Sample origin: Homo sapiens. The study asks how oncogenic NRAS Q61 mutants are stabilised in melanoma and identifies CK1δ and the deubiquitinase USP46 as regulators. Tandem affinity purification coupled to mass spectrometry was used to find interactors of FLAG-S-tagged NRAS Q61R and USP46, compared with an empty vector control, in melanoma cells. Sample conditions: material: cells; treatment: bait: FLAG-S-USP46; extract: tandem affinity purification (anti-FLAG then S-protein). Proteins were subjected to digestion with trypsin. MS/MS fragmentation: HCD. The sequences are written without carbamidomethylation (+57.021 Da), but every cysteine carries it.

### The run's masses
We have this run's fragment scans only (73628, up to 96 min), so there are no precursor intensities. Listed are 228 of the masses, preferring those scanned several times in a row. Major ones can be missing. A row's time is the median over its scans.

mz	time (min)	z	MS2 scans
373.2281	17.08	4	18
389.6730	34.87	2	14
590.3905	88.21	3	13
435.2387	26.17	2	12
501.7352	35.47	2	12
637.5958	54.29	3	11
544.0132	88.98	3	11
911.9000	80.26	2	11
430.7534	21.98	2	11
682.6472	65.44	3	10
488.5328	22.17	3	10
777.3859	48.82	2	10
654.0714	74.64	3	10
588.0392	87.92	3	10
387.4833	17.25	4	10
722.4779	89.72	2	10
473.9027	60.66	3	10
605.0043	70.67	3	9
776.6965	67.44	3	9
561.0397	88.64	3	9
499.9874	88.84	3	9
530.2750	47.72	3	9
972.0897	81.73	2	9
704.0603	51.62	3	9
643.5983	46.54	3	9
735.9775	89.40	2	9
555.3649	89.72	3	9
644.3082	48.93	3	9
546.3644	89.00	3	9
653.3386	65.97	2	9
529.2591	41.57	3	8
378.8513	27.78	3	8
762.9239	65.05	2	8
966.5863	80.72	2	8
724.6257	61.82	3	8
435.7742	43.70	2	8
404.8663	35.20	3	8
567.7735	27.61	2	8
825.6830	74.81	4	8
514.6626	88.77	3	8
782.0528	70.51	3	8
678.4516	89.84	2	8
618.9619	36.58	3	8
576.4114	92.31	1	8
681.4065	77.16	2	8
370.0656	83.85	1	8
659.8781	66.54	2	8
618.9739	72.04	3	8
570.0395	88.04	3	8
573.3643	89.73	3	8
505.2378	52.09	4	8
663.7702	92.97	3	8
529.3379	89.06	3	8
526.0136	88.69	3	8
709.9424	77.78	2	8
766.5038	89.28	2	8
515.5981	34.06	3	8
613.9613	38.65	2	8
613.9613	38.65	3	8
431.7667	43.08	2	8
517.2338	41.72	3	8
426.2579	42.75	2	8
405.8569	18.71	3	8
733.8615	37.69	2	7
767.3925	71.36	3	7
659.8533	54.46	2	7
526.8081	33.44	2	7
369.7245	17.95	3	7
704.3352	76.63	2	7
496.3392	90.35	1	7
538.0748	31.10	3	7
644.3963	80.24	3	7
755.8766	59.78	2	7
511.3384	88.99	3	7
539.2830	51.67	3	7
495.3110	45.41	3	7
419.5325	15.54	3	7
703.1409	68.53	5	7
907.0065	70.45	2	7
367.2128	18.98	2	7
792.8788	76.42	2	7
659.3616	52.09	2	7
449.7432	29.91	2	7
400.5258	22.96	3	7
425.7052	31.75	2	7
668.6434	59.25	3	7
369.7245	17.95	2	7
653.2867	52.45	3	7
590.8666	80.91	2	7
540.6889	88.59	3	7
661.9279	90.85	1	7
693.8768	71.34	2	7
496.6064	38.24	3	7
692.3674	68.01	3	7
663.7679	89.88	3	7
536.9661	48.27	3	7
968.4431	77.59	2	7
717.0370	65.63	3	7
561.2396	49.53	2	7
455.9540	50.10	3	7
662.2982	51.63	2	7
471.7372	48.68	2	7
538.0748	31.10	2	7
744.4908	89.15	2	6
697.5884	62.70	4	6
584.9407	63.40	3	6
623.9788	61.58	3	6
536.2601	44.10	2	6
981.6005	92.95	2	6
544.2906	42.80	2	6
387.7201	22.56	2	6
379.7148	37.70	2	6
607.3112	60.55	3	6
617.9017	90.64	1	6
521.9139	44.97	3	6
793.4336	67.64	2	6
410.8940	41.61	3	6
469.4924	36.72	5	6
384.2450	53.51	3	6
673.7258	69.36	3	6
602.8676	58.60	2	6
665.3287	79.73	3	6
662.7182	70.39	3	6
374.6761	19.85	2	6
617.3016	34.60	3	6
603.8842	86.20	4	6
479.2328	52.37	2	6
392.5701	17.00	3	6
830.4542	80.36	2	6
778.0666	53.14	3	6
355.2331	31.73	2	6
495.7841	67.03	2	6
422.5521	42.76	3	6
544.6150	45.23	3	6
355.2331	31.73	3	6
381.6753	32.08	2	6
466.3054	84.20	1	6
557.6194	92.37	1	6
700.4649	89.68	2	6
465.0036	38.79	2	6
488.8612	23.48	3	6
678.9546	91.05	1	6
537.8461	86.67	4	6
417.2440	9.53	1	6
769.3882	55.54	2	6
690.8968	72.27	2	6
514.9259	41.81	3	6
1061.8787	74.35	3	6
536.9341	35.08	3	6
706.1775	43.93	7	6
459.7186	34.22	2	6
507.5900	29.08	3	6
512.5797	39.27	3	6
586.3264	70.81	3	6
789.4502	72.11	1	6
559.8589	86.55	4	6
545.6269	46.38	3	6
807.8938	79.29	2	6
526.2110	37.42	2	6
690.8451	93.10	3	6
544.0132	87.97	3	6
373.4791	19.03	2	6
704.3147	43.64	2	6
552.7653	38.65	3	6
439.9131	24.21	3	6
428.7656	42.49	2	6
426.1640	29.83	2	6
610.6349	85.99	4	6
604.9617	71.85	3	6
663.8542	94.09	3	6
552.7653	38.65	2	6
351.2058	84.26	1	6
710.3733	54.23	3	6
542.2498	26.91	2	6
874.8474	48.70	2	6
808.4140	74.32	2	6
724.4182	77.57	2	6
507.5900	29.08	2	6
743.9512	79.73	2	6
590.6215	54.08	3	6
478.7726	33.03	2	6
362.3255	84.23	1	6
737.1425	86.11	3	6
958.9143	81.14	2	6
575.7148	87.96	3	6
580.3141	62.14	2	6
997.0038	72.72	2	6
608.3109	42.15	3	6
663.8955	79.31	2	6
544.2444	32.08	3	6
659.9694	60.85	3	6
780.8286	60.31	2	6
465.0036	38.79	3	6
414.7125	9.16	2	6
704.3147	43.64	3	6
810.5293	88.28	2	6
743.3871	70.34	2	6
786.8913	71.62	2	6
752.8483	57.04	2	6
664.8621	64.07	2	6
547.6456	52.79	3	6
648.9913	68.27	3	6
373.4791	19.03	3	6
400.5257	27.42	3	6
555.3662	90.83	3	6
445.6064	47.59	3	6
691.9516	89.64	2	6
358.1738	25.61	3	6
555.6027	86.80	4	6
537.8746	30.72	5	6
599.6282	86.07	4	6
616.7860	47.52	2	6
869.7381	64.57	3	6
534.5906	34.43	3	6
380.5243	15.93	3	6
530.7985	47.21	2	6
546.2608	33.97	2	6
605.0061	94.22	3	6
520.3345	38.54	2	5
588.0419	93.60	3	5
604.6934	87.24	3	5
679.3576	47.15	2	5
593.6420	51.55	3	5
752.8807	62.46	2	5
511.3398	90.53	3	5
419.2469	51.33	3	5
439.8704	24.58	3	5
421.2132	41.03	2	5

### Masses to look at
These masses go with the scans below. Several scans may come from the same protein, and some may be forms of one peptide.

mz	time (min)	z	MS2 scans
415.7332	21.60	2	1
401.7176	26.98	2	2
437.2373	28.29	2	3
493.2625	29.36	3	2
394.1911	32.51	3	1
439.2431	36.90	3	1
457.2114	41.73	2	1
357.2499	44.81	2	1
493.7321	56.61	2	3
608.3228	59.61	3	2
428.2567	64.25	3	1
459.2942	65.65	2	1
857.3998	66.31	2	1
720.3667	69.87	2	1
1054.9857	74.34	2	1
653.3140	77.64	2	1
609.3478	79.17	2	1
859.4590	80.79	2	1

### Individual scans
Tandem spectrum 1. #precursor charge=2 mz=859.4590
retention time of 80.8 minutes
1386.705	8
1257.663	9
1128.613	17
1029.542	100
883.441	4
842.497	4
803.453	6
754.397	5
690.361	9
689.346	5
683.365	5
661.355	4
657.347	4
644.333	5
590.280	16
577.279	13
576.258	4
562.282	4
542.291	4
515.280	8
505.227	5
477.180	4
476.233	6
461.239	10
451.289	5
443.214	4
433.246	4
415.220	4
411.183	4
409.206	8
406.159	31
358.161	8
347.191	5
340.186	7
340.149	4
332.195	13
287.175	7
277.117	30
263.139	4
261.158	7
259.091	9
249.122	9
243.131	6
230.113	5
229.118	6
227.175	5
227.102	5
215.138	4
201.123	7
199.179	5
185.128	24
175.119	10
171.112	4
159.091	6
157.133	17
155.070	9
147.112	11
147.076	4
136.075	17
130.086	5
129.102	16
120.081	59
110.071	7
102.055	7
Labelled peaks: y1 +K = 147.112, y3 +AE = 347.191, y4 +E = 476.233, y5 +T = 577.279, y6 +L = 690.361, y7 +L = 803.453, y9 +PE = 1029.542, y9^2 = 515.280, y10 +V = 1128.613, y11 +E = 1257.663, y12 +E = 1386.705, b2 +AL = 185.128, b3 +F = 332.195, b4 +E = 461.239, b5 +E = 590.280, b6 +V = 689.346, y1-H2O = 129.102, y1-NH3 = 130.086, a2 = 157.133, a4 = 433.246, a5 = 562.282, a6 = 661.355, int. LL-CO = 199.179, int. EV-CO = 201.123, int. LT = 215.138, int. PE = 227.102, int. LL = 227.175, int. EV = 229.118, int. EL = 243.131, int. FE-CO = 249.122, int. EE = 259.091, int. LF = 261.158, int. FE = 277.117, int. EEV-H2O = 340.149, int. PEL = 340.186, int. EEV = 358.161, int. FEE = 406.159, int. LTEA = 415.220, int. FEEV = 505.227, imm. E = 102.055, imm. F = 120.081
Leading candidate: ALFEEVPELLTEAEK (probable, 90%)

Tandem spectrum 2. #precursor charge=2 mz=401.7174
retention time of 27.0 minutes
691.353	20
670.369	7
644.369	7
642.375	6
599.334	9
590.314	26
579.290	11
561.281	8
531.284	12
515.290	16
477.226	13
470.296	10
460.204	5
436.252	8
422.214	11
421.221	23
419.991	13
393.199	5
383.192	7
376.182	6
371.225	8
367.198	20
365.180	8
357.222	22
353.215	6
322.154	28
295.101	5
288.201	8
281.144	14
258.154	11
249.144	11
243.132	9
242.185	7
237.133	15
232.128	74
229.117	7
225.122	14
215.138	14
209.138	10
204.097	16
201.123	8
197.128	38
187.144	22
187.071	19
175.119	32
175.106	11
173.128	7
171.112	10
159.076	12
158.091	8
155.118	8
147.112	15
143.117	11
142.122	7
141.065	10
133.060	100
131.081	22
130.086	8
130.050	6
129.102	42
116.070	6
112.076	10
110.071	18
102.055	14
Labelled peaks: y1 +N = 133.060, y2 +A = 204.097, b2 +KL = 242.185, b3 +E = 371.225, b4 +V = 470.296, b5 +E = 599.334, b6 +A = 670.369, y2-NH3 = 187.071, b3-H2O = 353.215, a6 = 642.375, precursor-NH3^2 = 393.199, imm. E = 102.055
Leading candidate: KLEVEAN (secure, 98%)

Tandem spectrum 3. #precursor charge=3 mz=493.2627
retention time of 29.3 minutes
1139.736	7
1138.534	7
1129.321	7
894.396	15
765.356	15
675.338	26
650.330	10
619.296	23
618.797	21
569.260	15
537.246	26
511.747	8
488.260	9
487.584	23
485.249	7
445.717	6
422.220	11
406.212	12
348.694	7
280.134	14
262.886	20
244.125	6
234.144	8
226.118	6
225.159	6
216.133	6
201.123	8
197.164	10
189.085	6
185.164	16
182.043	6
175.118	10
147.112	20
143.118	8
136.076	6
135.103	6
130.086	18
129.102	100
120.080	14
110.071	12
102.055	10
Labelled peaks: y1 +K = 147.112, y2 +S = 234.144, y4 +TS = 422.220, y5 +D = 537.246, y6 +I = 650.330, y7 +D = 765.356, y8 +E = 894.396, y9^2 +K = 511.747, y10^2 +D = 569.260, y11^2 +V = 618.797, y12^2 +L = 675.338, y1-H2O = 129.102, y1-NH3 = 130.086, y2-H2O = 216.133, b2-NH3 = 225.159, b6-NH3^2 = 348.694, b7-NH3^2 = 406.212, precursor-NH3^3 = 487.584, int. TS = 189.085, int. DK = 244.125, imm. E = 102.055, y11^2 13C = 619.296
Leading candidate: KLVDKEDIDTSSK (secure, 99%)

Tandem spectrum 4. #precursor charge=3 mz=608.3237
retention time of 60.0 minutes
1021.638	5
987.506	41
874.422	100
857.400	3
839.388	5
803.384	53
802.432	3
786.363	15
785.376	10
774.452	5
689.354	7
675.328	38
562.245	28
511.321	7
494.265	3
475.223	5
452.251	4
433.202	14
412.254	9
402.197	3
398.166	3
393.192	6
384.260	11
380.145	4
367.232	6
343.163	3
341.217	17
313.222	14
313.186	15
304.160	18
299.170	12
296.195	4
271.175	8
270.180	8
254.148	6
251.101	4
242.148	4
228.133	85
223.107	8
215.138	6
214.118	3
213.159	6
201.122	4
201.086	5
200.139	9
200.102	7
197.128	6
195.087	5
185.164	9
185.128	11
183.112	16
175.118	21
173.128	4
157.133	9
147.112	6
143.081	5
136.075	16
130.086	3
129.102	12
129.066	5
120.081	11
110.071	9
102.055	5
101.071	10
Labelled peaks: y1 +K = 147.112, y9 = 803.384, y9^2 = 402.197, y10 +A = 874.422, y11 +I = 987.506, y15^2 = 689.354, b2 +AK = 200.139, y1-H2O = 129.102, y1-NH3 = 130.086, y9-H2O = 785.376, y9-NH3 = 786.363, y9-H2O^2 = 393.192, y10-NH3 = 857.400, b2-NH3 = 183.112, int. GVA = 228.133, imm. Y = 136.075
Leading candidate: AKRSGVAYIAAPSGSAADK isolated at M+3 (outside chance, 20%); or SIREFAAKIIEEEER isolated at M+3 (outside chance, 15%); or none of these (favoured, 65%)

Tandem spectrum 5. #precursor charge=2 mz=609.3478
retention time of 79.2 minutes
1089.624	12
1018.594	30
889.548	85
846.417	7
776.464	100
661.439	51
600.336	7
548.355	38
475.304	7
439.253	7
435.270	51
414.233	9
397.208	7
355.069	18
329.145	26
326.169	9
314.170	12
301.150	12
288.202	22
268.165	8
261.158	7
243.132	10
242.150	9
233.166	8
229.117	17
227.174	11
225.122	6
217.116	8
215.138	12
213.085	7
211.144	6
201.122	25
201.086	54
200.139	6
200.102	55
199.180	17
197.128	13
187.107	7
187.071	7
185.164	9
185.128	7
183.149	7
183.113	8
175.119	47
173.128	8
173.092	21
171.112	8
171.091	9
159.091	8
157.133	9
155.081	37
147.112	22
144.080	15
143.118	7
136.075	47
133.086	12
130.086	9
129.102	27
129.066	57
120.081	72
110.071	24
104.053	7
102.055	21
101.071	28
Labelled peaks: y1 +R = 175.119, y2 +L = 288.202, y3 +F = 435.270, y4 +I = 548.355, y5 +L = 661.439, y6 +D = 776.464, y7 +L = 889.548, y8 +E = 1018.594, y9 +A = 1089.624, b2 +GA = 129.066, b3 +A = 200.102, b4 +E = 329.145, a2 = 101.071, a4 = 301.150, precursor-H2O^2 = 600.336, int. AE-CO = 173.092, int. LI-CO = 199.180, int. AE = 201.086, int. LD-CO = 201.122, int. EL-CO = 215.138, int. EL-H2O = 225.122, int. LI = 227.174, int. LD = 229.117, int. IF-CO = 233.166, int. EL = 243.132, int. IF = 261.158, int. AEL = 314.170, imm. E = 102.055, imm. F = 120.081
Leading candidate: GAAELDLIFLR (secure, 99%)

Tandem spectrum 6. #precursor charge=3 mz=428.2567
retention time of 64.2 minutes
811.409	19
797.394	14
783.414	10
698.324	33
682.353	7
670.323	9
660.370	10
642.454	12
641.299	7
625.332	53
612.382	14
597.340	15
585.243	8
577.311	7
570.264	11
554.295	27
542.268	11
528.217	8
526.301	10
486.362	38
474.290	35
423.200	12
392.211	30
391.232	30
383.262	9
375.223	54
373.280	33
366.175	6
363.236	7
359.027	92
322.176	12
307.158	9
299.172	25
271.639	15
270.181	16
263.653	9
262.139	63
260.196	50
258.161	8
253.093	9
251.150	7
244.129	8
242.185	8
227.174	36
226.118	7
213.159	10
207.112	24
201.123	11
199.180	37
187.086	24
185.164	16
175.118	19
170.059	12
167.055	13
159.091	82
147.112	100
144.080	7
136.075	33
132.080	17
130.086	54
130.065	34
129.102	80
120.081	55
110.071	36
Labelled peaks: y1 +K = 147.112, y2 +I = 260.196, y3 +L = 373.280, y4 +I = 486.362, y6 +GV = 642.454, b3 +LDH = 366.175, b4 +G = 423.200, b5 +F = 570.264, b6 +A = 641.299, b7 +G = 698.324, b8 +V = 797.394, y1-H2O = 129.102, y1-NH3 = 130.086, y2-H2O = 242.185, a2 = 201.123, a5 = 542.268, int. GVI = 270.181, int. GVIL = 383.262, imm. H = 110.071, imm. F = 120.081
Leading candidate: LDHGFAGVILIK (secure, 99%)

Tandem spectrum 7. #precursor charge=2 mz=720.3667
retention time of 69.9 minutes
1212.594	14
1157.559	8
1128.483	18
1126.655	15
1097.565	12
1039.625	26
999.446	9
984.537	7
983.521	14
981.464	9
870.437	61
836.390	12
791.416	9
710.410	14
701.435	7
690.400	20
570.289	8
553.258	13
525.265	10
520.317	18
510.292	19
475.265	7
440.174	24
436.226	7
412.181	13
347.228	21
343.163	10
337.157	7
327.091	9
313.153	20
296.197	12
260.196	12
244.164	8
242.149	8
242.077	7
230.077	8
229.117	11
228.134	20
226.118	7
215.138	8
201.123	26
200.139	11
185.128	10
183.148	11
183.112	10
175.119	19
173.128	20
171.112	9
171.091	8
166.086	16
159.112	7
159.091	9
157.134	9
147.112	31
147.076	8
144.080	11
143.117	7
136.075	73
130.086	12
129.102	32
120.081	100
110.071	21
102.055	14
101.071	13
Labelled peaks: y1 +K = 147.112, y2 +L = 260.196, y3 +S = 347.228, y4 +Y = 510.292, y6 +SI = 710.410, y7 +C = 870.437, y8 +I = 983.521, y9 +N = 1097.565, y10 +D = 1212.594, b3 +GGL = 228.134, b4 +D = 343.163, b6 +NI = 570.289, y1-H2O = 129.102, y1-NH3 = 130.086, b5-NH3 = 440.174, b6-NH3 = 553.258, a3 = 200.139, imm. Y = 136.075
Leading candidate: GGLDNICSIYSLK (secure, 99%)

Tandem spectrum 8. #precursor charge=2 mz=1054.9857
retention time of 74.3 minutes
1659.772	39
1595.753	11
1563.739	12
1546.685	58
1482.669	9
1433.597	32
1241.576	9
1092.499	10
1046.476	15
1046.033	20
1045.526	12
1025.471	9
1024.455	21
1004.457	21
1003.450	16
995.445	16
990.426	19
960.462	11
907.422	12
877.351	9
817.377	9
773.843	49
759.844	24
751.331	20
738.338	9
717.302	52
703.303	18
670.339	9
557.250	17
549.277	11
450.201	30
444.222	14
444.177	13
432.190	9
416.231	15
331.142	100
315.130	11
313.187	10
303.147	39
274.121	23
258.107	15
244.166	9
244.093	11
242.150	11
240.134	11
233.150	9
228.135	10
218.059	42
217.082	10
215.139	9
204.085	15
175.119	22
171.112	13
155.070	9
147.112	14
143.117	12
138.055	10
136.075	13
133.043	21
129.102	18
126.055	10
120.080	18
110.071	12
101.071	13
Labelled peaks: y2 +IT = 233.150, y4 +CG = 450.201, b3 +ADQ = 315.130, b4 +E = 444.177, b5 +L = 557.250, b6 +L = 670.339, b7 +M(ox) = 817.377, b12 = 1433.597, b12^2 = 717.302, b13 +I = 1546.685, b13^2 = 773.843, b14 +I = 1659.772, b17^2 +CGI = 995.445, y2-H2O = 215.139, y4-H2O = 432.190, y9-NH3 = 1025.471, precursor-NH3^2 = 1046.476, int. ICG = 331.142, imm. Q = 101.071, imm. H = 110.071, imm. C(cam) = 133.043, imm. Y = 136.075
Leading candidate: ADQELLM(ox)YSHDNIICGIT (secure, 99%)

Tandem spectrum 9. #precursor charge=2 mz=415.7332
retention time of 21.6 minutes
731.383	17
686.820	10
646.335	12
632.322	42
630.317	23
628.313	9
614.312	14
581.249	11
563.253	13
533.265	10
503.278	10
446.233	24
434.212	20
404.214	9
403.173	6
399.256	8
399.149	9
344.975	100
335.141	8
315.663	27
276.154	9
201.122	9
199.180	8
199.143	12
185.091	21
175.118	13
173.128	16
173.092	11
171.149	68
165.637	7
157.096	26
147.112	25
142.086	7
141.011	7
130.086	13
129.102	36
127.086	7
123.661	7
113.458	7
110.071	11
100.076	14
Labelled peaks: y1 +K = 147.112, y2 +E = 276.154, y3 +Q = 404.214, y4 +V = 503.278, y5 +E = 632.322, y6 +V = 731.383, b2 +VV = 199.143, y1-H2O = 129.102, y1-NH3 = 130.086, y5-H2O = 614.312, a2 = 171.149
Leading candidate: VVEVQEK (secure, 99%)

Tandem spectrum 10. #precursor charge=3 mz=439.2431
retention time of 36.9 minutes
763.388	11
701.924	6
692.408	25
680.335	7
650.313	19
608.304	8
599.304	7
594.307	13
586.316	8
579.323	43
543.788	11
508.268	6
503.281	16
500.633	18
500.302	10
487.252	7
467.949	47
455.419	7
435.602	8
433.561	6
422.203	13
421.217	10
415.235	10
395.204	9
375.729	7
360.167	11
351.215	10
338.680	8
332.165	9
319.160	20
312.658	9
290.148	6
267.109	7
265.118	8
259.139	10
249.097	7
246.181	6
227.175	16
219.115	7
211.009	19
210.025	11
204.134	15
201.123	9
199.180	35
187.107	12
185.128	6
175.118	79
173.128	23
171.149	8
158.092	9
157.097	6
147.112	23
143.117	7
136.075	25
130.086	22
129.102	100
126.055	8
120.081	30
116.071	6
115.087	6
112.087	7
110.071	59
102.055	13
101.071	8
Labelled peaks: y1 +R = 175.118, y5 = 579.323, y6 +L = 692.408, y7^2 +H = 415.235, y9^2 +GE = 508.268, y10^2 +A = 543.788, y11^2 +T = 594.307, b5 = 487.252, b6^2 +H = 312.658, y1-NH3 = 158.092, precursor-NH3^3 = 433.561, imm. E = 102.055, imm. H = 110.071, imm. R-NH3 = 112.087, imm. F = 120.081
Leading candidate: KTAGEHLGVTFR (secure, 99%)

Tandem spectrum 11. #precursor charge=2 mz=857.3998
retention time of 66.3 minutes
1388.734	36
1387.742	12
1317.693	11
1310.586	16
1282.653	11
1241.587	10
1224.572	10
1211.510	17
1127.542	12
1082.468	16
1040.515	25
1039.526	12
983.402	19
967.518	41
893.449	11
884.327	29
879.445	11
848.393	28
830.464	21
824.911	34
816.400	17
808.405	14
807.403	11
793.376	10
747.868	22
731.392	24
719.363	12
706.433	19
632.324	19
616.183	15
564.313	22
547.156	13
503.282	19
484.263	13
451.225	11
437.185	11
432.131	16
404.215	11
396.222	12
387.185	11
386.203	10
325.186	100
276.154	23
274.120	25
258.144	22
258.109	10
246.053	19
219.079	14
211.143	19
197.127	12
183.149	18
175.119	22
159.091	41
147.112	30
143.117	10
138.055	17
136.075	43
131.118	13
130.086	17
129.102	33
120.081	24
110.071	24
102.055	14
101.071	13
Relative to scan 9, this peptide measures about 883.33 Da heavier. The peaks in common include that scan's y1, y2, y3, y4, y5 and y6. Shifted by that mass: that scan's b2 to 1082.468 (b9 here).
Labelled peaks: y1 +K = 147.112, y2 +E = 276.154, y3 +Q = 404.215, y4 +V = 503.282, y5 +E = 632.324, y6 +V = 731.392, y7 +V = 830.464, y8 +H = 967.518, y8^2 = 484.263, y11 +DSI = 1282.653, b2 +(fo)-GC = 246.053, b3 +W = 432.131, b4 +D = 547.156, b7 +SIH = 884.327, b8 +V = 983.402, b9 +V = 1082.468, b10 +E = 1211.510, b11 +V = 1310.586, y1-H2O = 129.102, y1-NH3 = 130.086, y2-H2O = 258.144, y3-H2O = 386.203, y3-NH3 = 387.185, b5-H2O = 616.183, precursor-H2O^2 = 848.393, int. QE = 258.109, imm. Q = 101.071, imm. E = 102.055, imm. H = 110.071, imm. W = 159.091
Leading candidate: (fo)-GCWDSIHVVEVQEK (probable, 90%)

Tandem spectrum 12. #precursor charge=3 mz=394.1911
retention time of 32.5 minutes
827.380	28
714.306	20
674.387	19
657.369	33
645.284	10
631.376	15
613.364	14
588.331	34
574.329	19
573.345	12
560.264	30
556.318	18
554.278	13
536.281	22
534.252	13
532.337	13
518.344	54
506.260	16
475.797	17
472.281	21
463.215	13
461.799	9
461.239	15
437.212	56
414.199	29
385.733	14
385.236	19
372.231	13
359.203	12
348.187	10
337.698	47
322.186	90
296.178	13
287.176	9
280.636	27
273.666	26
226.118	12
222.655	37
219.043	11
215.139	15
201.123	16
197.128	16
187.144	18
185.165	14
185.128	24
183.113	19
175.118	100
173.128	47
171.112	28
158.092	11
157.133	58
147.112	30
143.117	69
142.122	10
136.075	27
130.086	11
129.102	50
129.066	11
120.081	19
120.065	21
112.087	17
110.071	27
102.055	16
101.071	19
Labelled peaks: y1 +R = 175.118, y2 +F = 322.186, y3 +D = 437.212, y4 +V = 536.281, b6 = 645.284, y1-NH3 = 158.092, b2-H2O = 226.118, imm. Q = 101.071, imm. R-NH3 = 112.087, imm. F = 120.081
Leading candidate: DKDGTQVDFR (probable, 90%)

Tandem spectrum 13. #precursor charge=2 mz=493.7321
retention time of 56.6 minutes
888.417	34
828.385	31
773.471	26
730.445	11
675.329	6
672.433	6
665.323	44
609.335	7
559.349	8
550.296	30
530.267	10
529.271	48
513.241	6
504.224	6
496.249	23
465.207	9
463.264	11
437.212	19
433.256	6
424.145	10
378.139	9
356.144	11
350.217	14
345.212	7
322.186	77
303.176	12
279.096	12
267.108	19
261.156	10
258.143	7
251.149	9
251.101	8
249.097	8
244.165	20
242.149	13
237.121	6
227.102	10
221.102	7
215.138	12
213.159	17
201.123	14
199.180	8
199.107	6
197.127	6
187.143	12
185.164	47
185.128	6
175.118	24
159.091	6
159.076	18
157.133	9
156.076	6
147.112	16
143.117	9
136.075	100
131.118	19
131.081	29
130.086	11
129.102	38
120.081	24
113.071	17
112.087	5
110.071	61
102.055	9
Labelled peaks: y1 +R = 175.118, y2 +F = 322.186, y3 +D = 437.212, y4 +L = 550.296, y5 +D = 665.323, y6 +Y = 828.385, b2 +GT = 159.076, a2 = 131.081, imm. R-NH3 = 112.087, imm. F = 120.081, imm. Y = 136.075
Leading candidate: GTYDLDFR (secure, 99%)

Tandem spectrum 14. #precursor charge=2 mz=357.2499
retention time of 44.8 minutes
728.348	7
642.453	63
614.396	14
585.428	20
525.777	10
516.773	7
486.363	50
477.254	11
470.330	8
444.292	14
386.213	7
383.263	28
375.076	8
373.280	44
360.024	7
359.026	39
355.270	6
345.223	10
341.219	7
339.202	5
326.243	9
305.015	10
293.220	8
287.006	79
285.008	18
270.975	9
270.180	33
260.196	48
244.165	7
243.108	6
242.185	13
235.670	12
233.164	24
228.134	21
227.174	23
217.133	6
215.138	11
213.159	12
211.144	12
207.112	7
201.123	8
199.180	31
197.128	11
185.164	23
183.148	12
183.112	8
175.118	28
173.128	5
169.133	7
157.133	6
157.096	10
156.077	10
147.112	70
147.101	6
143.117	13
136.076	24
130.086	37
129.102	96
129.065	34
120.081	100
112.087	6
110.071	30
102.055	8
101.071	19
Relative to scan 6, this peptide measures about 569.26 Da lighter. Shared peaks include scan 6's y1, y2, y3, y4 and y6. Moved by the same mass: scan 6's b7 to 129.065 (b2 here), b8 to 228.134 (b3 here).
Labelled peaks: y1 +K = 147.112, y2 +I = 260.196, y3 +L = 373.280, y4 +I = 486.363, y5 +V = 585.428, y5^2 = 293.220, y6 +G = 642.453, b2 +AG = 129.065, b3 +V = 228.134, b4 +I = 341.219, y1-H2O = 129.102, y1-NH3 = 130.086, y2-H2O = 242.185, y3-H2O = 355.270, a2 = 101.071, int. GVI = 270.180, int. VIL = 326.243, int. GVIL = 383.263
Leading candidate: AGVILIK (secure, 99%)

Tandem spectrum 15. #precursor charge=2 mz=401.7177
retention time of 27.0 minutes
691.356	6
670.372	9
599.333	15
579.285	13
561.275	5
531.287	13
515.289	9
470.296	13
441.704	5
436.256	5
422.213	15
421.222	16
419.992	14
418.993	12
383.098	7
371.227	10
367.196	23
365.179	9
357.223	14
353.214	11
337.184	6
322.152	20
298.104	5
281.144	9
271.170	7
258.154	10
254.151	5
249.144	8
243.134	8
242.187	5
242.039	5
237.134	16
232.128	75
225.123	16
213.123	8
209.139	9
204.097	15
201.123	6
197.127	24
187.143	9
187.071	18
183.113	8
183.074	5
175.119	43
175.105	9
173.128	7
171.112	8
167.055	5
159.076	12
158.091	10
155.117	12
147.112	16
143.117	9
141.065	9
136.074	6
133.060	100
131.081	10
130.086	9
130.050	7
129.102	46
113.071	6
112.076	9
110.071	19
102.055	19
The same precursor as scan 2 and at about the same time. Shared peaks include scan 2's b2, b3, b4, b5, b6, y1 and y2.
Labelled peaks: y1 +N = 133.060, y2 +A = 204.097, b2 +KL = 242.187, b3 +E = 371.227, b4 +V = 470.296, b5 +E = 599.333, b6 +A = 670.372, y2-NH3 = 187.071, b3-H2O = 353.214, imm. E = 102.055
Leading candidate: KLEVEAN (probable, 95%)

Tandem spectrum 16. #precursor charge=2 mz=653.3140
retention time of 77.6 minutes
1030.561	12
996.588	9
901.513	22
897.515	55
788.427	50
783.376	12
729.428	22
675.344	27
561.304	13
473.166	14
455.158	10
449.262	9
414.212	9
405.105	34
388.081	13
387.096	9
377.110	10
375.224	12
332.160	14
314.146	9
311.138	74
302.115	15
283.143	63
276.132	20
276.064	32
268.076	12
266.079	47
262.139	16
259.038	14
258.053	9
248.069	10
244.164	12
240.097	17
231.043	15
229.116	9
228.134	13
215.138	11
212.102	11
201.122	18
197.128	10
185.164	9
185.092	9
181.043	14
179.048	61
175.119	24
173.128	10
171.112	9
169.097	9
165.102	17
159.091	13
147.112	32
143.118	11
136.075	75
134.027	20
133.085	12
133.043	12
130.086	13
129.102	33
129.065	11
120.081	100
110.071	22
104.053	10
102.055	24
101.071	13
Labelled peaks: y1 +K = 147.112, y2 +D = 262.139, y3 +L = 375.224, y4 +W = 561.304, y5 +N = 675.344, y6 +I = 788.427, y7 +I = 901.513, y8 +E = 1030.561, b2 +CN(deam) = 276.064, b3 +E = 405.105, y1-H2O = 129.102, y1-NH3 = 130.086, b2-H2O = 258.053, b2-NH3 = 259.038, b3-H2O = 387.096, b3-NH3 = 388.081, a1 = 133.043, a2 = 248.069, a3 = 377.110, int. INW = 414.212, imm. E = 102.055, imm. W = 159.091
Leading candidate: CN(deam)EIINWLDK (secure, 99%)

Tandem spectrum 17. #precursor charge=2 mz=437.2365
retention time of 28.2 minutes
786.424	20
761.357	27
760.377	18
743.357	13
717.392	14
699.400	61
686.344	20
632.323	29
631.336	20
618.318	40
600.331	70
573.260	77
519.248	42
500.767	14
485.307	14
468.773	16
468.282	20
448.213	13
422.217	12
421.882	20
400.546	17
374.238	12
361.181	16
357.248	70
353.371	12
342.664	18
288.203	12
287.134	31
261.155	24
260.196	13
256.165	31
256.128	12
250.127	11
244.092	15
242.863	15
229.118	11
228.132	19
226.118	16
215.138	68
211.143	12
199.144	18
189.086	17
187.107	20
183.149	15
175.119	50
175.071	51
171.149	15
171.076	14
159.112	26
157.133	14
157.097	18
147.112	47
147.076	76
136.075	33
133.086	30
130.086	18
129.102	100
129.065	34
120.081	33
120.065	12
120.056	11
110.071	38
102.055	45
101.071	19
Labelled peaks: y1 +K = 147.112, y2 +L = 260.196, y3 +P = 357.248, y4 +Q = 485.307, y5 +D = 600.331, y6 +V = 699.400, y7 +S = 786.424, b2 +SS = 175.071, y1-H2O = 129.102, y1-NH3 = 130.086, y4-NH3 = 468.282, b3-H2O = 256.128, a2 = 147.076, imm. Q = 101.071
Leading candidate: SSVDQPLK (secure, 99%)

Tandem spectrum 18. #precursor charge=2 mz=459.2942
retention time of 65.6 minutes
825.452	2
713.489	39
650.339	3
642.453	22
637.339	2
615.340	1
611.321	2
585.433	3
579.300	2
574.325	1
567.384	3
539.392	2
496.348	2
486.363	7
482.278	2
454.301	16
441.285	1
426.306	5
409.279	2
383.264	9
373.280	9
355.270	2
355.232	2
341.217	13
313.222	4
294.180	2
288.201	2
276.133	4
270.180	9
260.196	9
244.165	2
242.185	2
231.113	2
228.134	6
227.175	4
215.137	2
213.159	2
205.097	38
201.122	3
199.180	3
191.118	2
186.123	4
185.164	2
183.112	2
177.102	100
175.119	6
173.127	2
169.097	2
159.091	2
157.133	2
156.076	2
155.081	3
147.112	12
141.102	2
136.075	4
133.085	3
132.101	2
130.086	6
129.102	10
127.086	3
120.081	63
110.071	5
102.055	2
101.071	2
Relative to scan 14, this peptide measures about 204.09 Da heavier. Recurring here: scan 14's y1, y2, y3, y4, y5 and y6.
Labelled peaks: y1 +K = 147.112, y2 +I = 260.196, y3 +L = 373.280, y4 +I = 486.363, y5 +V = 585.433, y6 +G = 642.453, y7 +A = 713.489, b2 +GF = 205.097, b3 +A = 276.133, y1-H2O = 129.102, y1-NH3 = 130.086, y2-H2O = 242.185, y3-H2O = 355.270, a2 = 177.102, int. VI-CO = 185.164, int. IL-CO = 199.180, int. VI = 213.159, int. IL = 227.175, int. AGV = 228.134, int. GVI = 270.180, int. AGVI = 341.217, int. GVIL = 383.264, imm. F = 120.081
Leading candidate: GFAGVILIK (secure, 99%)

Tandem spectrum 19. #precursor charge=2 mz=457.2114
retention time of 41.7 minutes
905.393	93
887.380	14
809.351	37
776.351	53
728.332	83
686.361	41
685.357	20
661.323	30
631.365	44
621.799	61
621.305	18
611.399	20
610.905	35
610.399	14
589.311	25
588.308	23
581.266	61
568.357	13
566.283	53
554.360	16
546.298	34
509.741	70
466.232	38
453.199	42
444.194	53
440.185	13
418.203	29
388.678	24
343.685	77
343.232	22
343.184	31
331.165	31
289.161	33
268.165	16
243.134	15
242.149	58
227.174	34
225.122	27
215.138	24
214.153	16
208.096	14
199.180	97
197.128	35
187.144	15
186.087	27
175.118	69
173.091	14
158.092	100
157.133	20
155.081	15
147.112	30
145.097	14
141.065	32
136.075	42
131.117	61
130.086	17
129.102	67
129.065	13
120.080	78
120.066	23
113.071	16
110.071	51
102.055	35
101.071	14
Labelled peaks: y1 +R = 175.118, y4 +DQY = 581.266, y5 +F = 728.332, b2 +NA = 186.087, a2 = 158.092, imm. Q = 101.071, imm. F = 120.080, imm. Y = 136.075
Leading candidate: NAFDQYR (favoured, 65%); or none of these (outside chance, 35%)

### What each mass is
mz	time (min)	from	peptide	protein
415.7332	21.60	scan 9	VVEVQEK	CAPZB
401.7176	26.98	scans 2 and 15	KLEVEAN	CAPZB
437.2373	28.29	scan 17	SSVDQPLK	CAPZB
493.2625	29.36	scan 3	KLVDKEDIDTSSK	RBM6
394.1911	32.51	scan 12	DKDGTQVDFR	RBM6
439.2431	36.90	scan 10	KTAGEHLGVTFR	MPP2
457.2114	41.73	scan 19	NAFDQYR (uncertain)	CAPZB, if the peptide is right
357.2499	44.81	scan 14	AGVILIK	CAPZB
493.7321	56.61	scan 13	GTYDLDFR	RBM6
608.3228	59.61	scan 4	AKRSGVAYIAAPSGSAADK isolated at M+3 (only a guess)	ATIC, if the peptide is right
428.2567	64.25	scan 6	LDHGFAGVILIK	CAPZB
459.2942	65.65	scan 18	GFAGVILIK	CAPZB
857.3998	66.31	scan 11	(fo)-GCWDSIHVVEVQEK	CAPZB
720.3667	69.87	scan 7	GGLDNICSIYSLK	GNB2
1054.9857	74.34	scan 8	ADQELLM(ox)YSHDNIICGIT	GNB2
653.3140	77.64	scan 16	CN(deam)EIINWLDK	HSPA8
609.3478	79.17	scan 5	GAAELDLIFLR	MPP2
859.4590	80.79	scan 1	ALFEEVPELLTEAEK	ATIC

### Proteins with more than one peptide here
- Scans 2, 6, 9, 11, 14, 15, 17 and 18: 7 peptides of F-actin-capping protein subunit beta (CAPZB, P47756). These scans cover residues 41-48, 95-101, 124-135 and 146-159 of its 272 residues. Scan 19 may belong here too.
- Scans 3, 12 and 13: 3 peptides of RNA-binding protein 6 (RBM6, P78332). These scans cover residues 179-186, 227-236 and 1042-1054 of its 1123 residues.
- Scans 5 and 10: 2 peptides of MAGUK p55 subfamily member 2 (MPP2, Q14168). These scans cover residues 27-37 and 169-180 of its 576 residues.
- Scans 7 and 8: 2 peptides of Guanine nucleotide-binding protein G(I)/G(S)/G(T) subunit beta-2 (GNB2, P62879). These scans cover residues 115-127 and 257-274 of its 340 residues.